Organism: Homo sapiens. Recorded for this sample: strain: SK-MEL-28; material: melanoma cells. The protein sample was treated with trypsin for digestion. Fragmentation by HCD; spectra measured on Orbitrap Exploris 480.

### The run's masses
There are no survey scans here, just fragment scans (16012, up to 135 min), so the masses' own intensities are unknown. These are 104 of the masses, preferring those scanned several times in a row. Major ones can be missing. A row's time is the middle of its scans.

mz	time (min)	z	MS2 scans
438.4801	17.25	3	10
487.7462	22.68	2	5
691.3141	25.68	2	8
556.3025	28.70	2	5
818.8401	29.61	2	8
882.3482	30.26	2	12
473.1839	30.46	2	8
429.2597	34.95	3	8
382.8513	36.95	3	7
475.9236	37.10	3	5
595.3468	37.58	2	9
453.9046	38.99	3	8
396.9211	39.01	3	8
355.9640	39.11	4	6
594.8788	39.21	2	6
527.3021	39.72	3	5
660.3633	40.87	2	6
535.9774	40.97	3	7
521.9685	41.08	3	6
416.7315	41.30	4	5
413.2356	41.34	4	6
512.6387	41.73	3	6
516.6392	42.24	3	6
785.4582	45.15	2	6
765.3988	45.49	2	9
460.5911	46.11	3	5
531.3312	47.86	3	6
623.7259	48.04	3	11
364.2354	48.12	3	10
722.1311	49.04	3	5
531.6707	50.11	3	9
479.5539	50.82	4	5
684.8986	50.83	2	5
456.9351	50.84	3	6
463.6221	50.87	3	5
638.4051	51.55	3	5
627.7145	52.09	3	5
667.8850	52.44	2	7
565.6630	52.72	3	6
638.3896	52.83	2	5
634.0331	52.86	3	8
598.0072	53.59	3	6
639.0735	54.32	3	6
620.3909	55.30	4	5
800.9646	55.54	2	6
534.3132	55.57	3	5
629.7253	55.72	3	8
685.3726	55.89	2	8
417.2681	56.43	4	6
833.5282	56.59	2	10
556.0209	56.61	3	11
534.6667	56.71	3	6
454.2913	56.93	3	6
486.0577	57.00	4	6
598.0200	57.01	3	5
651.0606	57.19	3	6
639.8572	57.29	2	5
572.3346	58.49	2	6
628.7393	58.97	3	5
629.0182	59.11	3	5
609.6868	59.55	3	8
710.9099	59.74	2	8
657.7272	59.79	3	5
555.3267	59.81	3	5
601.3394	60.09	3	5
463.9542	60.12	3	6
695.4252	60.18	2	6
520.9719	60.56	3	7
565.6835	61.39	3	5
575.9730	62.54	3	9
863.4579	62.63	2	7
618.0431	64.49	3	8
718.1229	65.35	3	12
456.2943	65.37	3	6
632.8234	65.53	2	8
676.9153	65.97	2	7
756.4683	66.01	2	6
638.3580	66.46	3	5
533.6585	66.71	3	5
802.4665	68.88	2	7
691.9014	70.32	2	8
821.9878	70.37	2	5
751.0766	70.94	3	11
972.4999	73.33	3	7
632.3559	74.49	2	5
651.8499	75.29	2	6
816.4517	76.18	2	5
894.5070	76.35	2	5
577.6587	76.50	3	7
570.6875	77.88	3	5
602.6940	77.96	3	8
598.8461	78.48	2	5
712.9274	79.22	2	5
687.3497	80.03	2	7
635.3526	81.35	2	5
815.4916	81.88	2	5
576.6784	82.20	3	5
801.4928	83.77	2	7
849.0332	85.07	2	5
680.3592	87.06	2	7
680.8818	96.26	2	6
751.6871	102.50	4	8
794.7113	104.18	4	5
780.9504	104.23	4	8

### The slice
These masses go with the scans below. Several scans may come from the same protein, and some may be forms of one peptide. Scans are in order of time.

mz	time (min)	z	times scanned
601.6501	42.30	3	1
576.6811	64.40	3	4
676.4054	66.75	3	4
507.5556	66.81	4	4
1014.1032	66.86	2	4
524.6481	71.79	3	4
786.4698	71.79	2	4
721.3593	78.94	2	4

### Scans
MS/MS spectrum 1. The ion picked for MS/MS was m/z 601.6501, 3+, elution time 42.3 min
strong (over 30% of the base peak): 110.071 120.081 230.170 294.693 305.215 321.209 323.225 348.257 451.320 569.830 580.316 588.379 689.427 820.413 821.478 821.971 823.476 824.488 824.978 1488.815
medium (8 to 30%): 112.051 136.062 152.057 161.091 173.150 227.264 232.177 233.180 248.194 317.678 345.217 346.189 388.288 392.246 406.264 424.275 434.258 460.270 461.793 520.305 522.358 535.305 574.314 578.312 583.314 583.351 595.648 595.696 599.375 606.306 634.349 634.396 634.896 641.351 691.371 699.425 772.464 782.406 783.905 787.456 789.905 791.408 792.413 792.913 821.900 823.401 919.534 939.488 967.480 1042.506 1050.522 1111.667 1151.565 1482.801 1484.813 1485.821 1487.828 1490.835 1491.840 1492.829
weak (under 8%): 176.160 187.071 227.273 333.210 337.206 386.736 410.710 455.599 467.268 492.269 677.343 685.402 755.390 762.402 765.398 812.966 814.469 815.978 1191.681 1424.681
Assigned peaks: 451.320 [y1 +K(tmtpro)] | 588.379 [y2 +H] | 294.693 [y2^2] | 689.427 [y3 +T] | 345.217 [y3^2] | 492.269 [y5^2 +FM(ox)] | 392.246 [b1 +(tmtpro)-S] | 520.305 [b2 +Q] | 634.349 [b3 +N] | 691.371 [b4 +G] | 820.413 [b5 +E] | 967.480 [b6 +F] | 772.464 [y4-CH4SO] | 919.534 [y5-CH4SO] | 460.270 [y5-CH4SO^2] | 1050.522 [b7-CH4SO] | 1151.565 [b8-CH4SO] | 792.413 [a5] | 939.488 [a6] | 580.316 [parent-CH4SO^3] | 595.648 [parent-H2O^3] | 110.071 [H immonium] | 120.081 [F immonium] | 305.215 [intact tag]
Matches: {"(tmtpro)-SQNGEFM(ox)THK(tmtpro)": "near certain"}
Protein: Caldesmon (CALD1, Q05682)

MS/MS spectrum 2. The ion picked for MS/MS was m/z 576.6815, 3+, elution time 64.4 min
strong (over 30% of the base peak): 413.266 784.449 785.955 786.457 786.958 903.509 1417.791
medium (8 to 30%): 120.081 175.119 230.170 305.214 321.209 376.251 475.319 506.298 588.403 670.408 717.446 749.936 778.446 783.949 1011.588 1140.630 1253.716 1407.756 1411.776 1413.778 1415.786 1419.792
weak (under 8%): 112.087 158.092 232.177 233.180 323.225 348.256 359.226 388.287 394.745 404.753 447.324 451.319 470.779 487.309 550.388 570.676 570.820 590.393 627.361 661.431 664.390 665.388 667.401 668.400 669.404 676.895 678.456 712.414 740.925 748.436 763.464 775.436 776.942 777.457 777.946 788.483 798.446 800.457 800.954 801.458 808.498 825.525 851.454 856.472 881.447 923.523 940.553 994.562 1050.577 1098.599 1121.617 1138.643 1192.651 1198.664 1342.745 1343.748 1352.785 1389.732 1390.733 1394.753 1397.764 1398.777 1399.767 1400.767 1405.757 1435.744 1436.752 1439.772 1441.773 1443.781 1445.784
Assigned peaks: 175.119 [y1 +R] | 678.456 [y3 +AK(tmtpro)] | 825.525 [y4 +F] | 413.266 [y4^2] | 940.553 [y5 +D] | 470.779 [y5^2] | 1011.588 [y6 +A] | 506.298 [y6^2] | 1140.630 [y7 +E] | 570.820 [y7^2] | 1253.716 [y8 +L] | 627.361 [y8^2] | 1352.785 [y9 +V] | 676.895 [y9^2] | 376.251 [b1 +(tmtpro)-A] | 475.319 [b2 +V] | 588.403 [b3 +L] | 717.446 [b4 +E] | 788.483 [b5 +A] | 903.509 [b6 +D] | 1050.577 [b7 +F] | 1121.617 [b8 +A] | 777.457 [b9^2 +K(tmtpro)] | 158.092 [y1-NH3] | 590.393 [y2-NH3] | 661.431 [y3-NH3] | 808.498 [y4-NH3] | 404.753 [y4-NH3^2] | 923.523 [y5-NH3] | 994.562 [y6-NH3] | 348.256 [a1] | 447.324 [a2] | 570.676 [parent-H2O^3] | 112.087 [R-NH3 immonium] | 120.081 [F immonium] | 305.214 [intact tag]
Matches: {"(tmtpro)-AVLEADFAK(tmtpro)R": "near certain"}
Protein: Proteasome subunit beta type-7 (PSMB7, Q99436)

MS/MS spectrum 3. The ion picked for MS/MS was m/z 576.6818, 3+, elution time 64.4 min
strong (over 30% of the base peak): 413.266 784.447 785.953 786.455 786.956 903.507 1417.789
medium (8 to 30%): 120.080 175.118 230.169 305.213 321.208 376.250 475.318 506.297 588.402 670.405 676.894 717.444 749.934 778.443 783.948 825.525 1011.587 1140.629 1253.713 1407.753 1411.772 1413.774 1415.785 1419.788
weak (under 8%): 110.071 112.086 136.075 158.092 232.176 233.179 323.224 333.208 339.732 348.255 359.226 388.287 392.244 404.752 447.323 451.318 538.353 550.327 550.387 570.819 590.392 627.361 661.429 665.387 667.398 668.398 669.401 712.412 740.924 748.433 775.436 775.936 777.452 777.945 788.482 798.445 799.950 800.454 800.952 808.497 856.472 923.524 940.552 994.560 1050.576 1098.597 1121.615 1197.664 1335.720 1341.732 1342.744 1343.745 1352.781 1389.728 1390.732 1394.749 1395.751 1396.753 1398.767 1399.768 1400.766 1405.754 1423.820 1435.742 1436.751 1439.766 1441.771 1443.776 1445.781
The same precursor as scan 2 and at about the same time. Shared peaks include that scan's y6, y6^2, y7, y7^2, y8, y8^2, y9 and y9^2.
Assigned peaks: 175.118 [y1 +R] | 339.732 [y3^2 +AK(tmtpro)] | 825.525 [y4 +F] | 413.266 [y4^2] | 940.552 [y5 +D] | 1011.587 [y6 +A] | 506.297 [y6^2] | 1140.629 [y7 +E] | 570.819 [y7^2] | 1253.713 [y8 +L] | 627.361 [y8^2] | 1352.781 [y9 +V] | 676.894 [y9^2] | 376.250 [b1 +(tmtpro)-A] | 475.318 [b2 +V] | 588.402 [b3 +L] | 717.444 [b4 +E] | 788.482 [b5 +A] | 903.507 [b6 +D] | 1050.576 [b7 +F] | 1121.615 [b8 +A] | 158.092 [y1-NH3] | 590.392 [y2-NH3] | 661.429 [y3-NH3] | 808.497 [y4-NH3] | 404.752 [y4-NH3^2] | 923.524 [y5-NH3] | 994.560 [y6-NH3] | 348.255 [a1] | 447.323 [a2] | 112.086 [R-NH3 immonium] | 120.080 [F immonium] | 305.213 [intact tag]
Matches: {"(tmtpro)-AVLEADFAK(tmtpro)R": "near certain"}
Protein: Proteasome subunit beta type-7 (PSMB7, Q99436)

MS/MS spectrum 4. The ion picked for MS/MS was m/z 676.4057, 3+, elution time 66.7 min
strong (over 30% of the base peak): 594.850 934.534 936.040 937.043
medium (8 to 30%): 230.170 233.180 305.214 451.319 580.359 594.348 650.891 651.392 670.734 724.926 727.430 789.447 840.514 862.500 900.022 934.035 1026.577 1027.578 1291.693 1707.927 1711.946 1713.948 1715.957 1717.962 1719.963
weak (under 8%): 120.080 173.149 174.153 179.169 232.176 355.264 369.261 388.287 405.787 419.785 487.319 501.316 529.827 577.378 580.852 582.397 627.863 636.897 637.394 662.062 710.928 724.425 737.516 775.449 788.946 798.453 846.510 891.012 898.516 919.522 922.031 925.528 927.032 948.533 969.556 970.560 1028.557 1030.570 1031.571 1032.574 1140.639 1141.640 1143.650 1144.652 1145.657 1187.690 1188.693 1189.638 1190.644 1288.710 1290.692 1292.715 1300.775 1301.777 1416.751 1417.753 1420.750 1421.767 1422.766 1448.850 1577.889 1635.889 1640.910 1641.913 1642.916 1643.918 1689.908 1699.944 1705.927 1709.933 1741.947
Assigned peaks: 451.319 [y1 +K(tmtpro)] | 580.359 [y2 +E] | 727.430 [y3 +F] | 840.514 [y4 +I] | 969.556 [y5 +E] | 1026.577 [y6 +G] | 1189.638 [y7 +Y] | 1290.692 [y8 +T] | 737.516 [b1 +(tmtpro)-K(tmtpro)] | 369.261 [b1^2] | 419.785 [b2^2 +T] | 501.316 [b3^2 +Y] | 529.827 [b4^2 +G] | 1187.690 [b5 +E] | 594.348 [b5^2] | 1300.775 [b6 +I] | 650.891 [b6^2] | 724.425 [b7^2 +F] | 788.946 [b8^2 +E] | 670.734 [parent-NH3^3] | 120.080 [F immonium] | 305.214 [intact tag] | 594.850 [b5^2 isotope] | 651.392 [b6^2 isotope] | 970.560 [y5 isotope] | 1027.578 [y6 isotope] | 1188.693 [b5 isotope] | 1301.777 [b6 isotope]
Matches: {"(tmtpro)-K(tmtpro)TYGEIFEK(tmtpro)": "near certain"}
Protein: NADH dehydrogenase [ubiquinone] 1 subunit C2 (NDUFC2, O95298)

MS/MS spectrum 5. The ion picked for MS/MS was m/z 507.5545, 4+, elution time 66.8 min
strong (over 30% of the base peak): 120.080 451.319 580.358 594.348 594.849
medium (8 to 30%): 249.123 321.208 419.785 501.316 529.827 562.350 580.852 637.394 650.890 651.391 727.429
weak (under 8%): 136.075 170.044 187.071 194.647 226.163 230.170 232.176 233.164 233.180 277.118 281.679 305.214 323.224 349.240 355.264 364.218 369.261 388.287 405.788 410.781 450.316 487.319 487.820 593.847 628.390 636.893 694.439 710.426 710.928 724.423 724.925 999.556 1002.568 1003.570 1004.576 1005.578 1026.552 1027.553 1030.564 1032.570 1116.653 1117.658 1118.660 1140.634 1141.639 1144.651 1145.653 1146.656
The same neutral mass as scan 4, in a different charge state and at about the same time. Recurring here: that scan's b3^2, b4^2, b5^2, b6^2, b7^2, y1, y2 and y3.
Assigned peaks: 451.319 [y1 +K(tmtpro)] | 226.163 [y1^2] | 580.358 [y2 +E] | 727.429 [y3 +F] | 364.218 [y3^2] | 369.261 [b1^2 +(tmtpro)-K(tmtpro)] | 419.785 [b2^2 +T] | 501.316 [b3^2 +Y] | 529.827 [b4^2 +G] | 594.348 [b5^2 +E] | 650.890 [b6^2 +I] | 724.423 [b7^2 +F] | 562.350 [y2-H2O] | 281.679 [y2-H2O^2] | 410.781 [b2-H2O^2] | 187.071 [int(GE)] | 249.123 [int(FE-CO)] | 277.118 [int(FE)] | 120.080 [F immonium] | 136.075 [Y immonium] | 305.214 [intact tag] | 594.849 [b5^2 isotope] | 651.391 [b6^2 isotope]
Matches: {"(tmtpro)-K(tmtpro)TYGEIFEK(tmtpro)": "near certain"}
Protein: NADH dehydrogenase [ubiquinone] 1 subunit C2 (NDUFC2, O95298)

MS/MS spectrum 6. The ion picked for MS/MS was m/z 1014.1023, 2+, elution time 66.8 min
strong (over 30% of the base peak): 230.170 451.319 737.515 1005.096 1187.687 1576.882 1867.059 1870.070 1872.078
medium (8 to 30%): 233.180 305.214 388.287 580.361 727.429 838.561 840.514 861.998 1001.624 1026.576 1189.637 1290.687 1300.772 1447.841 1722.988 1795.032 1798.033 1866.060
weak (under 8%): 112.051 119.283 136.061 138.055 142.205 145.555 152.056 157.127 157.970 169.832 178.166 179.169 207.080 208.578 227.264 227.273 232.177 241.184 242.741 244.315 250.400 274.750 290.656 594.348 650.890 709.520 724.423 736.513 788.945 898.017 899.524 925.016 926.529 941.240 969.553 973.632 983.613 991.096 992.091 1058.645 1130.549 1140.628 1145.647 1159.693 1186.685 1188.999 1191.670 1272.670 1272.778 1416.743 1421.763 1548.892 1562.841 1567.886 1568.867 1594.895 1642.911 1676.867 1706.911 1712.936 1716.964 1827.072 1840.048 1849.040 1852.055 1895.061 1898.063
Same neutral mass as scan 5, at another charge and at about the same time. Recurring here: scan 5's b5^2, b6^2, b7^2, y1, y2 and y3.
Assigned peaks: 451.319 [y1 +K(tmtpro)] | 580.361 [y2 +E] | 727.429 [y3 +F] | 840.514 [y4 +I] | 969.553 [y5 +E] | 1026.576 [y6 +G] | 1189.637 [y7 +Y] | 1290.687 [y8 +T] | 737.515 [b1 +(tmtpro)-K(tmtpro)] | 838.561 [b2 +T] | 1001.624 [b3 +Y] | 1058.645 [b4 +G] | 1187.687 [b5 +E] | 594.348 [b5^2] | 1300.772 [b6 +I] | 650.890 [b6^2] | 1447.841 [b7 +F] | 724.423 [b7^2] | 1576.882 [b8 +E] | 788.945 [b8^2] | 1272.670 [y8-H2O] | 983.613 [b3-H2O] | 709.520 [a1] | 973.632 [a3] | 1159.693 [a5] | 1272.778 [a6] | 1548.892 [a8] | 1005.096 [parent-H2O^2] | 305.214 [intact tag]
Matches: {"(tmtpro)-K(tmtpro)TYGEIFEK(tmtpro)": "near certain"}
Protein: NADH dehydrogenase [ubiquinone] 1 subunit C2 (NDUFC2, O95298)

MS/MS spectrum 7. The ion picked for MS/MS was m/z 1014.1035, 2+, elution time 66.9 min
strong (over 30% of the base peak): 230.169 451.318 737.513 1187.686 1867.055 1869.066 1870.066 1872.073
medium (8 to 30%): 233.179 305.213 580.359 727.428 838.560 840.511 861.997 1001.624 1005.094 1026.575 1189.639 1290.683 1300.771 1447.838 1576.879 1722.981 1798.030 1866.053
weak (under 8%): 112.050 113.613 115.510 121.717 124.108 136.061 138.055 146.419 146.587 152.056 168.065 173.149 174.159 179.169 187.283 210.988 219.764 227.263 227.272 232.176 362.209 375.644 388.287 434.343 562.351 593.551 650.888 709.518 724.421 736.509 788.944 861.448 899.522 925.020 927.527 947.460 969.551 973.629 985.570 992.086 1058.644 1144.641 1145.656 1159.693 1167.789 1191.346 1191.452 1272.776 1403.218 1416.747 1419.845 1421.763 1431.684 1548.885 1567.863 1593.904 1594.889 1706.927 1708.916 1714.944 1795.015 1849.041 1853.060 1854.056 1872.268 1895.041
Same precursor as scan 6 and at about the same time. Recurring here: scan 6's y1, y2, y3, y4, y5, y6, y7 and y8.
Assigned peaks: 451.318 [y1 +K(tmtpro)] | 580.359 [y2 +E] | 727.428 [y3 +F] | 840.511 [y4 +I] | 969.551 [y5 +E] | 1026.575 [y6 +G] | 1189.639 [y7 +Y] | 1290.683 [y8 +T] | 737.513 [b1 +(tmtpro)-K(tmtpro)] | 838.560 [b2 +T] | 1001.624 [b3 +Y] | 1058.644 [b4 +G] | 1187.686 [b5 +E] | 1300.771 [b6 +I] | 650.888 [b6^2] | 1447.838 [b7 +F] | 724.421 [b7^2] | 1576.879 [b8 +E] | 788.944 [b8^2] | 562.351 [y2-H2O] | 709.518 [a1] | 973.629 [a3] | 1159.693 [a5] | 1272.776 [a6] | 1419.845 [a7] | 1548.885 [a8] | 1005.094 [parent-H2O^2] | 305.213 [intact tag]
Matches: {"(tmtpro)-K(tmtpro)TYGEIFEK(tmtpro)": "near certain"}
Protein: NADH dehydrogenase [ubiquinone] 1 subunit C2 (NDUFC2, O95298)

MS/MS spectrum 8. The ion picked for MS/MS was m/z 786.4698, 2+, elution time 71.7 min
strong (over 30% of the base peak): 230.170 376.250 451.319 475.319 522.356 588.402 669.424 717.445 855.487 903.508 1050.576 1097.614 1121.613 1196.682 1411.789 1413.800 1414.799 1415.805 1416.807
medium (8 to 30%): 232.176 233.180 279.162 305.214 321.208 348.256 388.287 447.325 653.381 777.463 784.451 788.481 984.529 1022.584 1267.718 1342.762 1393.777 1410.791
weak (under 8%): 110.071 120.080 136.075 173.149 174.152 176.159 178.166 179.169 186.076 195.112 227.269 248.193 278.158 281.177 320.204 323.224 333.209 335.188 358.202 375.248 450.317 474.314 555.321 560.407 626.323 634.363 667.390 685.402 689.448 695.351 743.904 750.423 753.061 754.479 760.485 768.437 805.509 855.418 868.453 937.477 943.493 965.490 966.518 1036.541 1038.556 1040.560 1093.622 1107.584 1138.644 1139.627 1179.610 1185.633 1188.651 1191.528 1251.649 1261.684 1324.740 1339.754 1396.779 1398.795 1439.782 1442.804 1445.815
Against scan 2, this peptide measures about 156.10 Da lighter. The peaks in common include scan 2's b1, b2, b3, b4, b5, b6, b7 and b8. Moved by the same mass: that scan's y3 to 522.356 (y2 here), y4 to 669.424 (y3 here), y5 to 784.451 (y4 here), y6 to 855.487 (y5 here), y7 to 984.529 (y6 here).
Assigned peaks: 451.319 [y1 +K(tmtpro)] | 522.356 [y2 +A] | 669.424 [y3 +F] | 784.451 [y4 +D] | 855.487 [y5 +A] | 984.529 [y6 +E] | 1097.614 [y7 +L] | 1196.682 [y8 +V] | 376.250 [b1 +(tmtpro)-A] | 475.319 [b2 +V] | 588.402 [b3 +L] | 717.445 [b4 +E] | 788.481 [b5 +A] | 903.508 [b6 +D] | 1050.576 [b7 +F] | 1121.613 [b8 +A] | 966.518 [y6-H2O] | 348.256 [a1] | 447.325 [a2] | 560.407 [a3] | 689.448 [a4] | 760.485 [a5] | 1022.584 [a7] | 1093.622 [a8] | 777.463 [parent-H2O^2] | 120.080 [F immonium] | 305.214 [intact tag]
Matches: {"(tmtpro)-AVLEADFAK(tmtpro)": "near certain"}
Protein: Proteasome subunit beta type-7 (PSMB7, Q99436)

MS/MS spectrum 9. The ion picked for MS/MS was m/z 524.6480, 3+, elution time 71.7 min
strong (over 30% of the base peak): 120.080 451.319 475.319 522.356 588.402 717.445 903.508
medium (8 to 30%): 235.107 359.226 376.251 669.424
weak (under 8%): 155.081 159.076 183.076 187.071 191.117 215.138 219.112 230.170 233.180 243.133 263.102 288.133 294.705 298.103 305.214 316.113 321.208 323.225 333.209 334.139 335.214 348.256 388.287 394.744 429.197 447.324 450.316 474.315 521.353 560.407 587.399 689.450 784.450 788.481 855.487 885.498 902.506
The same neutral mass as scan 8, at another charge and at about the same time. The peaks in common include scan 8's b4, b5, b6, y1, y2, y3, y4 and y5.
Assigned peaks: 451.319 [y1 +K(tmtpro)] | 522.356 [y2 +A] | 669.424 [y3 +F] | 335.214 [y3^2] | 784.450 [y4 +D] | 855.487 [y5 +A] | 376.251 [b1 +(tmtpro)-A] | 475.319 [b2 +V] | 588.402 [b3 +L] | 717.445 [b4 +E] | 788.481 [b5 +A] | 903.508 [b6 +D] | 885.498 [b6-H2O] | 348.256 [a1] | 447.324 [a2] | 560.407 [a3] | 689.450 [a4] | 159.076 [int(AD-CO)] | 187.071 [int(AD)] | 191.117 [int(FA-CO)] | 215.138 [int(LE-CO)] | 219.112 [int(FA)] | 235.107 [int(DF-CO)] | 243.133 [int(LE)] | 263.102 [int(DF)] | 298.103 [int(EAD-H2O)] | 316.113 [int(EAD)] | 334.139 [int(ADF)] | 429.197 [int(LEAD)] | 120.080 [F immonium] | 305.214 [intact tag]
Matches: {"(tmtpro)-AVLEADFAK(tmtpro)": "near certain"}
Protein: Proteasome subunit beta type-7 (PSMB7, Q99436)

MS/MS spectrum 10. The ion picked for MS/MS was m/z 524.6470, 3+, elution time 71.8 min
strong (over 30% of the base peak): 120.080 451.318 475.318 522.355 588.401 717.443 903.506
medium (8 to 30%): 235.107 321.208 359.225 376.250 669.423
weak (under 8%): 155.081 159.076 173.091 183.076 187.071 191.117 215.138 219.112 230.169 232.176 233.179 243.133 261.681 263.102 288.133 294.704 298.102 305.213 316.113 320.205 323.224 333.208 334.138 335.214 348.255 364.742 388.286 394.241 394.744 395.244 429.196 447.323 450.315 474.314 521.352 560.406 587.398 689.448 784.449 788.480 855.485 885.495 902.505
The same precursor as scan 9 and at about the same time. The peaks in common include scan 9's b5, b6, y1, y2, y3, y3^2, y4 and y5.
Assigned peaks: 451.318 [y1 +K(tmtpro)] | 522.355 [y2 +A] | 261.681 [y2^2] | 669.423 [y3 +F] | 335.214 [y3^2] | 784.449 [y4 +D] | 855.485 [y5 +A] | 376.250 [b1 +(tmtpro)-A] | 475.318 [b2 +V] | 588.401 [b3 +L] | 717.443 [b4 +E] | 788.480 [b5 +A] | 903.506 [b6 +D] | 885.495 [b6-H2O] | 348.255 [a1] | 447.323 [a2] | 560.406 [a3] | 689.448 [a4] | 159.076 [int(AD-CO)] | 187.071 [int(AD)] | 191.117 [int(FA-CO)] | 215.138 [int(LE-CO)] | 219.112 [int(FA)] | 235.107 [int(DF-CO)] | 243.133 [int(LE)] | 263.102 [int(DF)] | 298.102 [int(EAD-H2O)] | 316.113 [int(EAD)] | 334.138 [int(ADF)] | 429.196 [int(LEAD)] | 120.080 [F immonium] | 305.213 [intact tag]
Matches: {"(tmtpro)-AVLEADFAK(tmtpro)": "near certain"}
Protein: Proteasome subunit beta type-7 (PSMB7, Q99436)

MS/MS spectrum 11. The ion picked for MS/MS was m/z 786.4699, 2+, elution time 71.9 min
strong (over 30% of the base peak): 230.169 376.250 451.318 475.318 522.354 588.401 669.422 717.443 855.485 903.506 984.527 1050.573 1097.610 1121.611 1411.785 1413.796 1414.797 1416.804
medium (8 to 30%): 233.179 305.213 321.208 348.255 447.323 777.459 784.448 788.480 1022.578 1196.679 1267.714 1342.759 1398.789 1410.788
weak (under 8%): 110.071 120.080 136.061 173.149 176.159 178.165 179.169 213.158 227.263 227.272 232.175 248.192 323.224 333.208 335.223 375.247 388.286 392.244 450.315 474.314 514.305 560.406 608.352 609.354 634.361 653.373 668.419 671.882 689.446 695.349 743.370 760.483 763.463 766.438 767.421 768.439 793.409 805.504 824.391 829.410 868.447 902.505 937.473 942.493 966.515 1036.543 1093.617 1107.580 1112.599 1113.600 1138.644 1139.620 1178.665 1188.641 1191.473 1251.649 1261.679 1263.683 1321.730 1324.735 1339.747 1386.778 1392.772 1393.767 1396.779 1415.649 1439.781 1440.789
The same precursor as scan 8 and at about the same time. Recurring here: scan 8's y1, y2, y3, y4, y5, y6, y7 and y8.
Assigned peaks: 451.318 [y1 +K(tmtpro)] | 522.354 [y2 +A] | 669.422 [y3 +F] | 784.448 [y4 +D] | 855.485 [y5 +A] | 984.527 [y6 +E] | 1097.610 [y7 +L] | 1196.679 [y8 +V] | 376.250 [b1 +(tmtpro)-A] | 475.318 [b2 +V] | 588.401 [b3 +L] | 717.443 [b4 +E] | 788.480 [b5 +A] | 903.506 [b6 +D] | 1050.573 [b7 +F] | 1121.611 [b8 +A] | 766.438 [y4-H2O] | 767.421 [y4-NH3] | 966.515 [y6-H2O] | 1178.665 [y8-H2O] | 348.255 [a1] | 447.323 [a2] | 560.406 [a3] | 689.446 [a4] | 760.483 [a5] | 1022.578 [a7] | 1093.617 [a8] | 777.459 [parent-H2O^2] | 213.158 [int(VL)] | 120.080 [F immonium] | 305.213 [intact tag]
Matches: {"(tmtpro)-AVLEADFAK(tmtpro)": "near certain"}
Protein: Proteasome subunit beta type-7 (PSMB7, Q99436)

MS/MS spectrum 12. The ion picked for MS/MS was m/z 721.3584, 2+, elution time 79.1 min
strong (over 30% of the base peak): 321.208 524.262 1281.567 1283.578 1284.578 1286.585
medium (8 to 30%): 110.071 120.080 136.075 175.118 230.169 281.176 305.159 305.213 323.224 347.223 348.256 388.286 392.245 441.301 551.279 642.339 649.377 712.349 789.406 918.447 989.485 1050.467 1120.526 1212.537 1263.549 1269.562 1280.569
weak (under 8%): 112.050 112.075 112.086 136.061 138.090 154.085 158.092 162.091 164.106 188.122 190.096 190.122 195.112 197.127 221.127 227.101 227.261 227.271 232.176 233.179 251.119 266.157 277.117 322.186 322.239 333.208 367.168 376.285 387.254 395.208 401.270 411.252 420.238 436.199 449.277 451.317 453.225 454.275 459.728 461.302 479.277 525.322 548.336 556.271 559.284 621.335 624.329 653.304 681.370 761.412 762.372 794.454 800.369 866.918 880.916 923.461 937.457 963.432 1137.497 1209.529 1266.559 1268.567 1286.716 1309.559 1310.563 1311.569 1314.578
Assigned peaks: 175.118 [y1 +R] | 322.186 [y2 +F] | 453.225 [y3 +M] | 524.262 [y4 +A] | 653.304 [y5 +E] | 800.369 [y6 +F] | 963.432 [y7 +Y] | 1050.467 [y8 +S] | 392.245 [b1 +(tmtpro)-S] | 479.277 [b2 +S] | 642.339 [b3 +Y] | 789.406 [b4 +F] | 918.447 [b5 +E] | 989.485 [b6 +A] | 1120.526 [b7 +M] | 158.092 [y1-NH3] | 305.159 [y2-NH3] | 436.199 [y3-NH3] | 624.329 [b3-H2O] | 761.412 [a4] | 712.349 [parent-H2O^2] | 112.086 [R-NH3 immonium] | 120.080 [F immonium] | 136.075 [Y immonium] | 305.213 [intact tag]
Matches: {"(tmtpro)-SSYFEAMFR": "near certain"}
Protein: Leucine-zipper-like transcriptional regulator 1 (LZTR1, Q8N653)

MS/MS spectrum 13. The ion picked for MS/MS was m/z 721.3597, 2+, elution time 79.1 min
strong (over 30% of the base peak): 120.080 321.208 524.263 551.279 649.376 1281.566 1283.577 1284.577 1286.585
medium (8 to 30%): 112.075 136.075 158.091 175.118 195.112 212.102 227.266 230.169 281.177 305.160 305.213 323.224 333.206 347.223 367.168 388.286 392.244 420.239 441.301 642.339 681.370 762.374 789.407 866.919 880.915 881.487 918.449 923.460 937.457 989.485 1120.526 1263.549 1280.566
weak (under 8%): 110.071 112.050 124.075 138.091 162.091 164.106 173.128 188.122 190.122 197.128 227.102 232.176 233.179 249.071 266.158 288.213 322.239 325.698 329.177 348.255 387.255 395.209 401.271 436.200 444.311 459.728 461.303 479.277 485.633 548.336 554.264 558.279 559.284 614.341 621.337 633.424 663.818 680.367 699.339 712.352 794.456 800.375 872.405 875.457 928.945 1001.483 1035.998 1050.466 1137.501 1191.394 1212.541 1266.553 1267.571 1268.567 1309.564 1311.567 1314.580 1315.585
Same precursor as scan 12 and at about the same time. The peaks in common include that scan's b4, b5, b6, b7, y1, y4, y6 and y8.
Assigned peaks: 175.118 [y1 +R] | 524.263 [y4 +AMF] | 800.375 [y6 +FE] | 1050.466 [y8 +SY] | 392.244 [b1 +(tmtpro)-S] | 479.277 [b2 +S] | 642.339 [b3 +Y] | 789.407 [b4 +F] | 918.449 [b5 +E] | 989.485 [b6 +A] | 1120.526 [b7 +M] | 158.091 [y1-NH3] | 305.160 [y2-NH3] | 436.200 [y3-NH3] | 614.341 [a3] | 712.352 [parent-H2O^2] | 120.080 [F immonium] | 136.075 [Y immonium] | 305.213 [intact tag]
Matches: {"(tmtpro)-SSYFEAMFR": "near certain"}
Protein: Leucine-zipper-like transcriptional regulator 1 (LZTR1, Q8N653)

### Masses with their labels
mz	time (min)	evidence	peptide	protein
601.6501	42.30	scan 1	(tmtpro)-SQNGEFM(ox)THK(tmtpro)	CALD1
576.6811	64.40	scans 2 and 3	(tmtpro)-AVLEADFAK(tmtpro)R	PSMB7
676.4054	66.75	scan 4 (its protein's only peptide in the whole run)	(tmtpro)-K(tmtpro)TYGEIFEK(tmtpro)	NDUFC2 (rests on one peptide)
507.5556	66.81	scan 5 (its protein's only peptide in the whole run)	(tmtpro)-K(tmtpro)TYGEIFEK(tmtpro)	NDUFC2 (rests on one peptide)
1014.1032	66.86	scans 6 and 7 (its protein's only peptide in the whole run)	(tmtpro)-K(tmtpro)TYGEIFEK(tmtpro)	NDUFC2 (rests on one peptide)
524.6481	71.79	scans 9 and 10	(tmtpro)-AVLEADFAK(tmtpro)	PSMB7
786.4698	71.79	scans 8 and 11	(tmtpro)-AVLEADFAK(tmtpro)	PSMB7
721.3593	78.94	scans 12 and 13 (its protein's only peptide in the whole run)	(tmtpro)-SSYFEAMFR	LZTR1 (rests on one peptide)

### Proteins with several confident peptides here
- Scans 2, 3, 8, 9, 10 and 11: 2 peptides of Proteasome subunit beta type-7 (PSMB7, Q99436). These scans cover residues 23-32 of its 277 residues.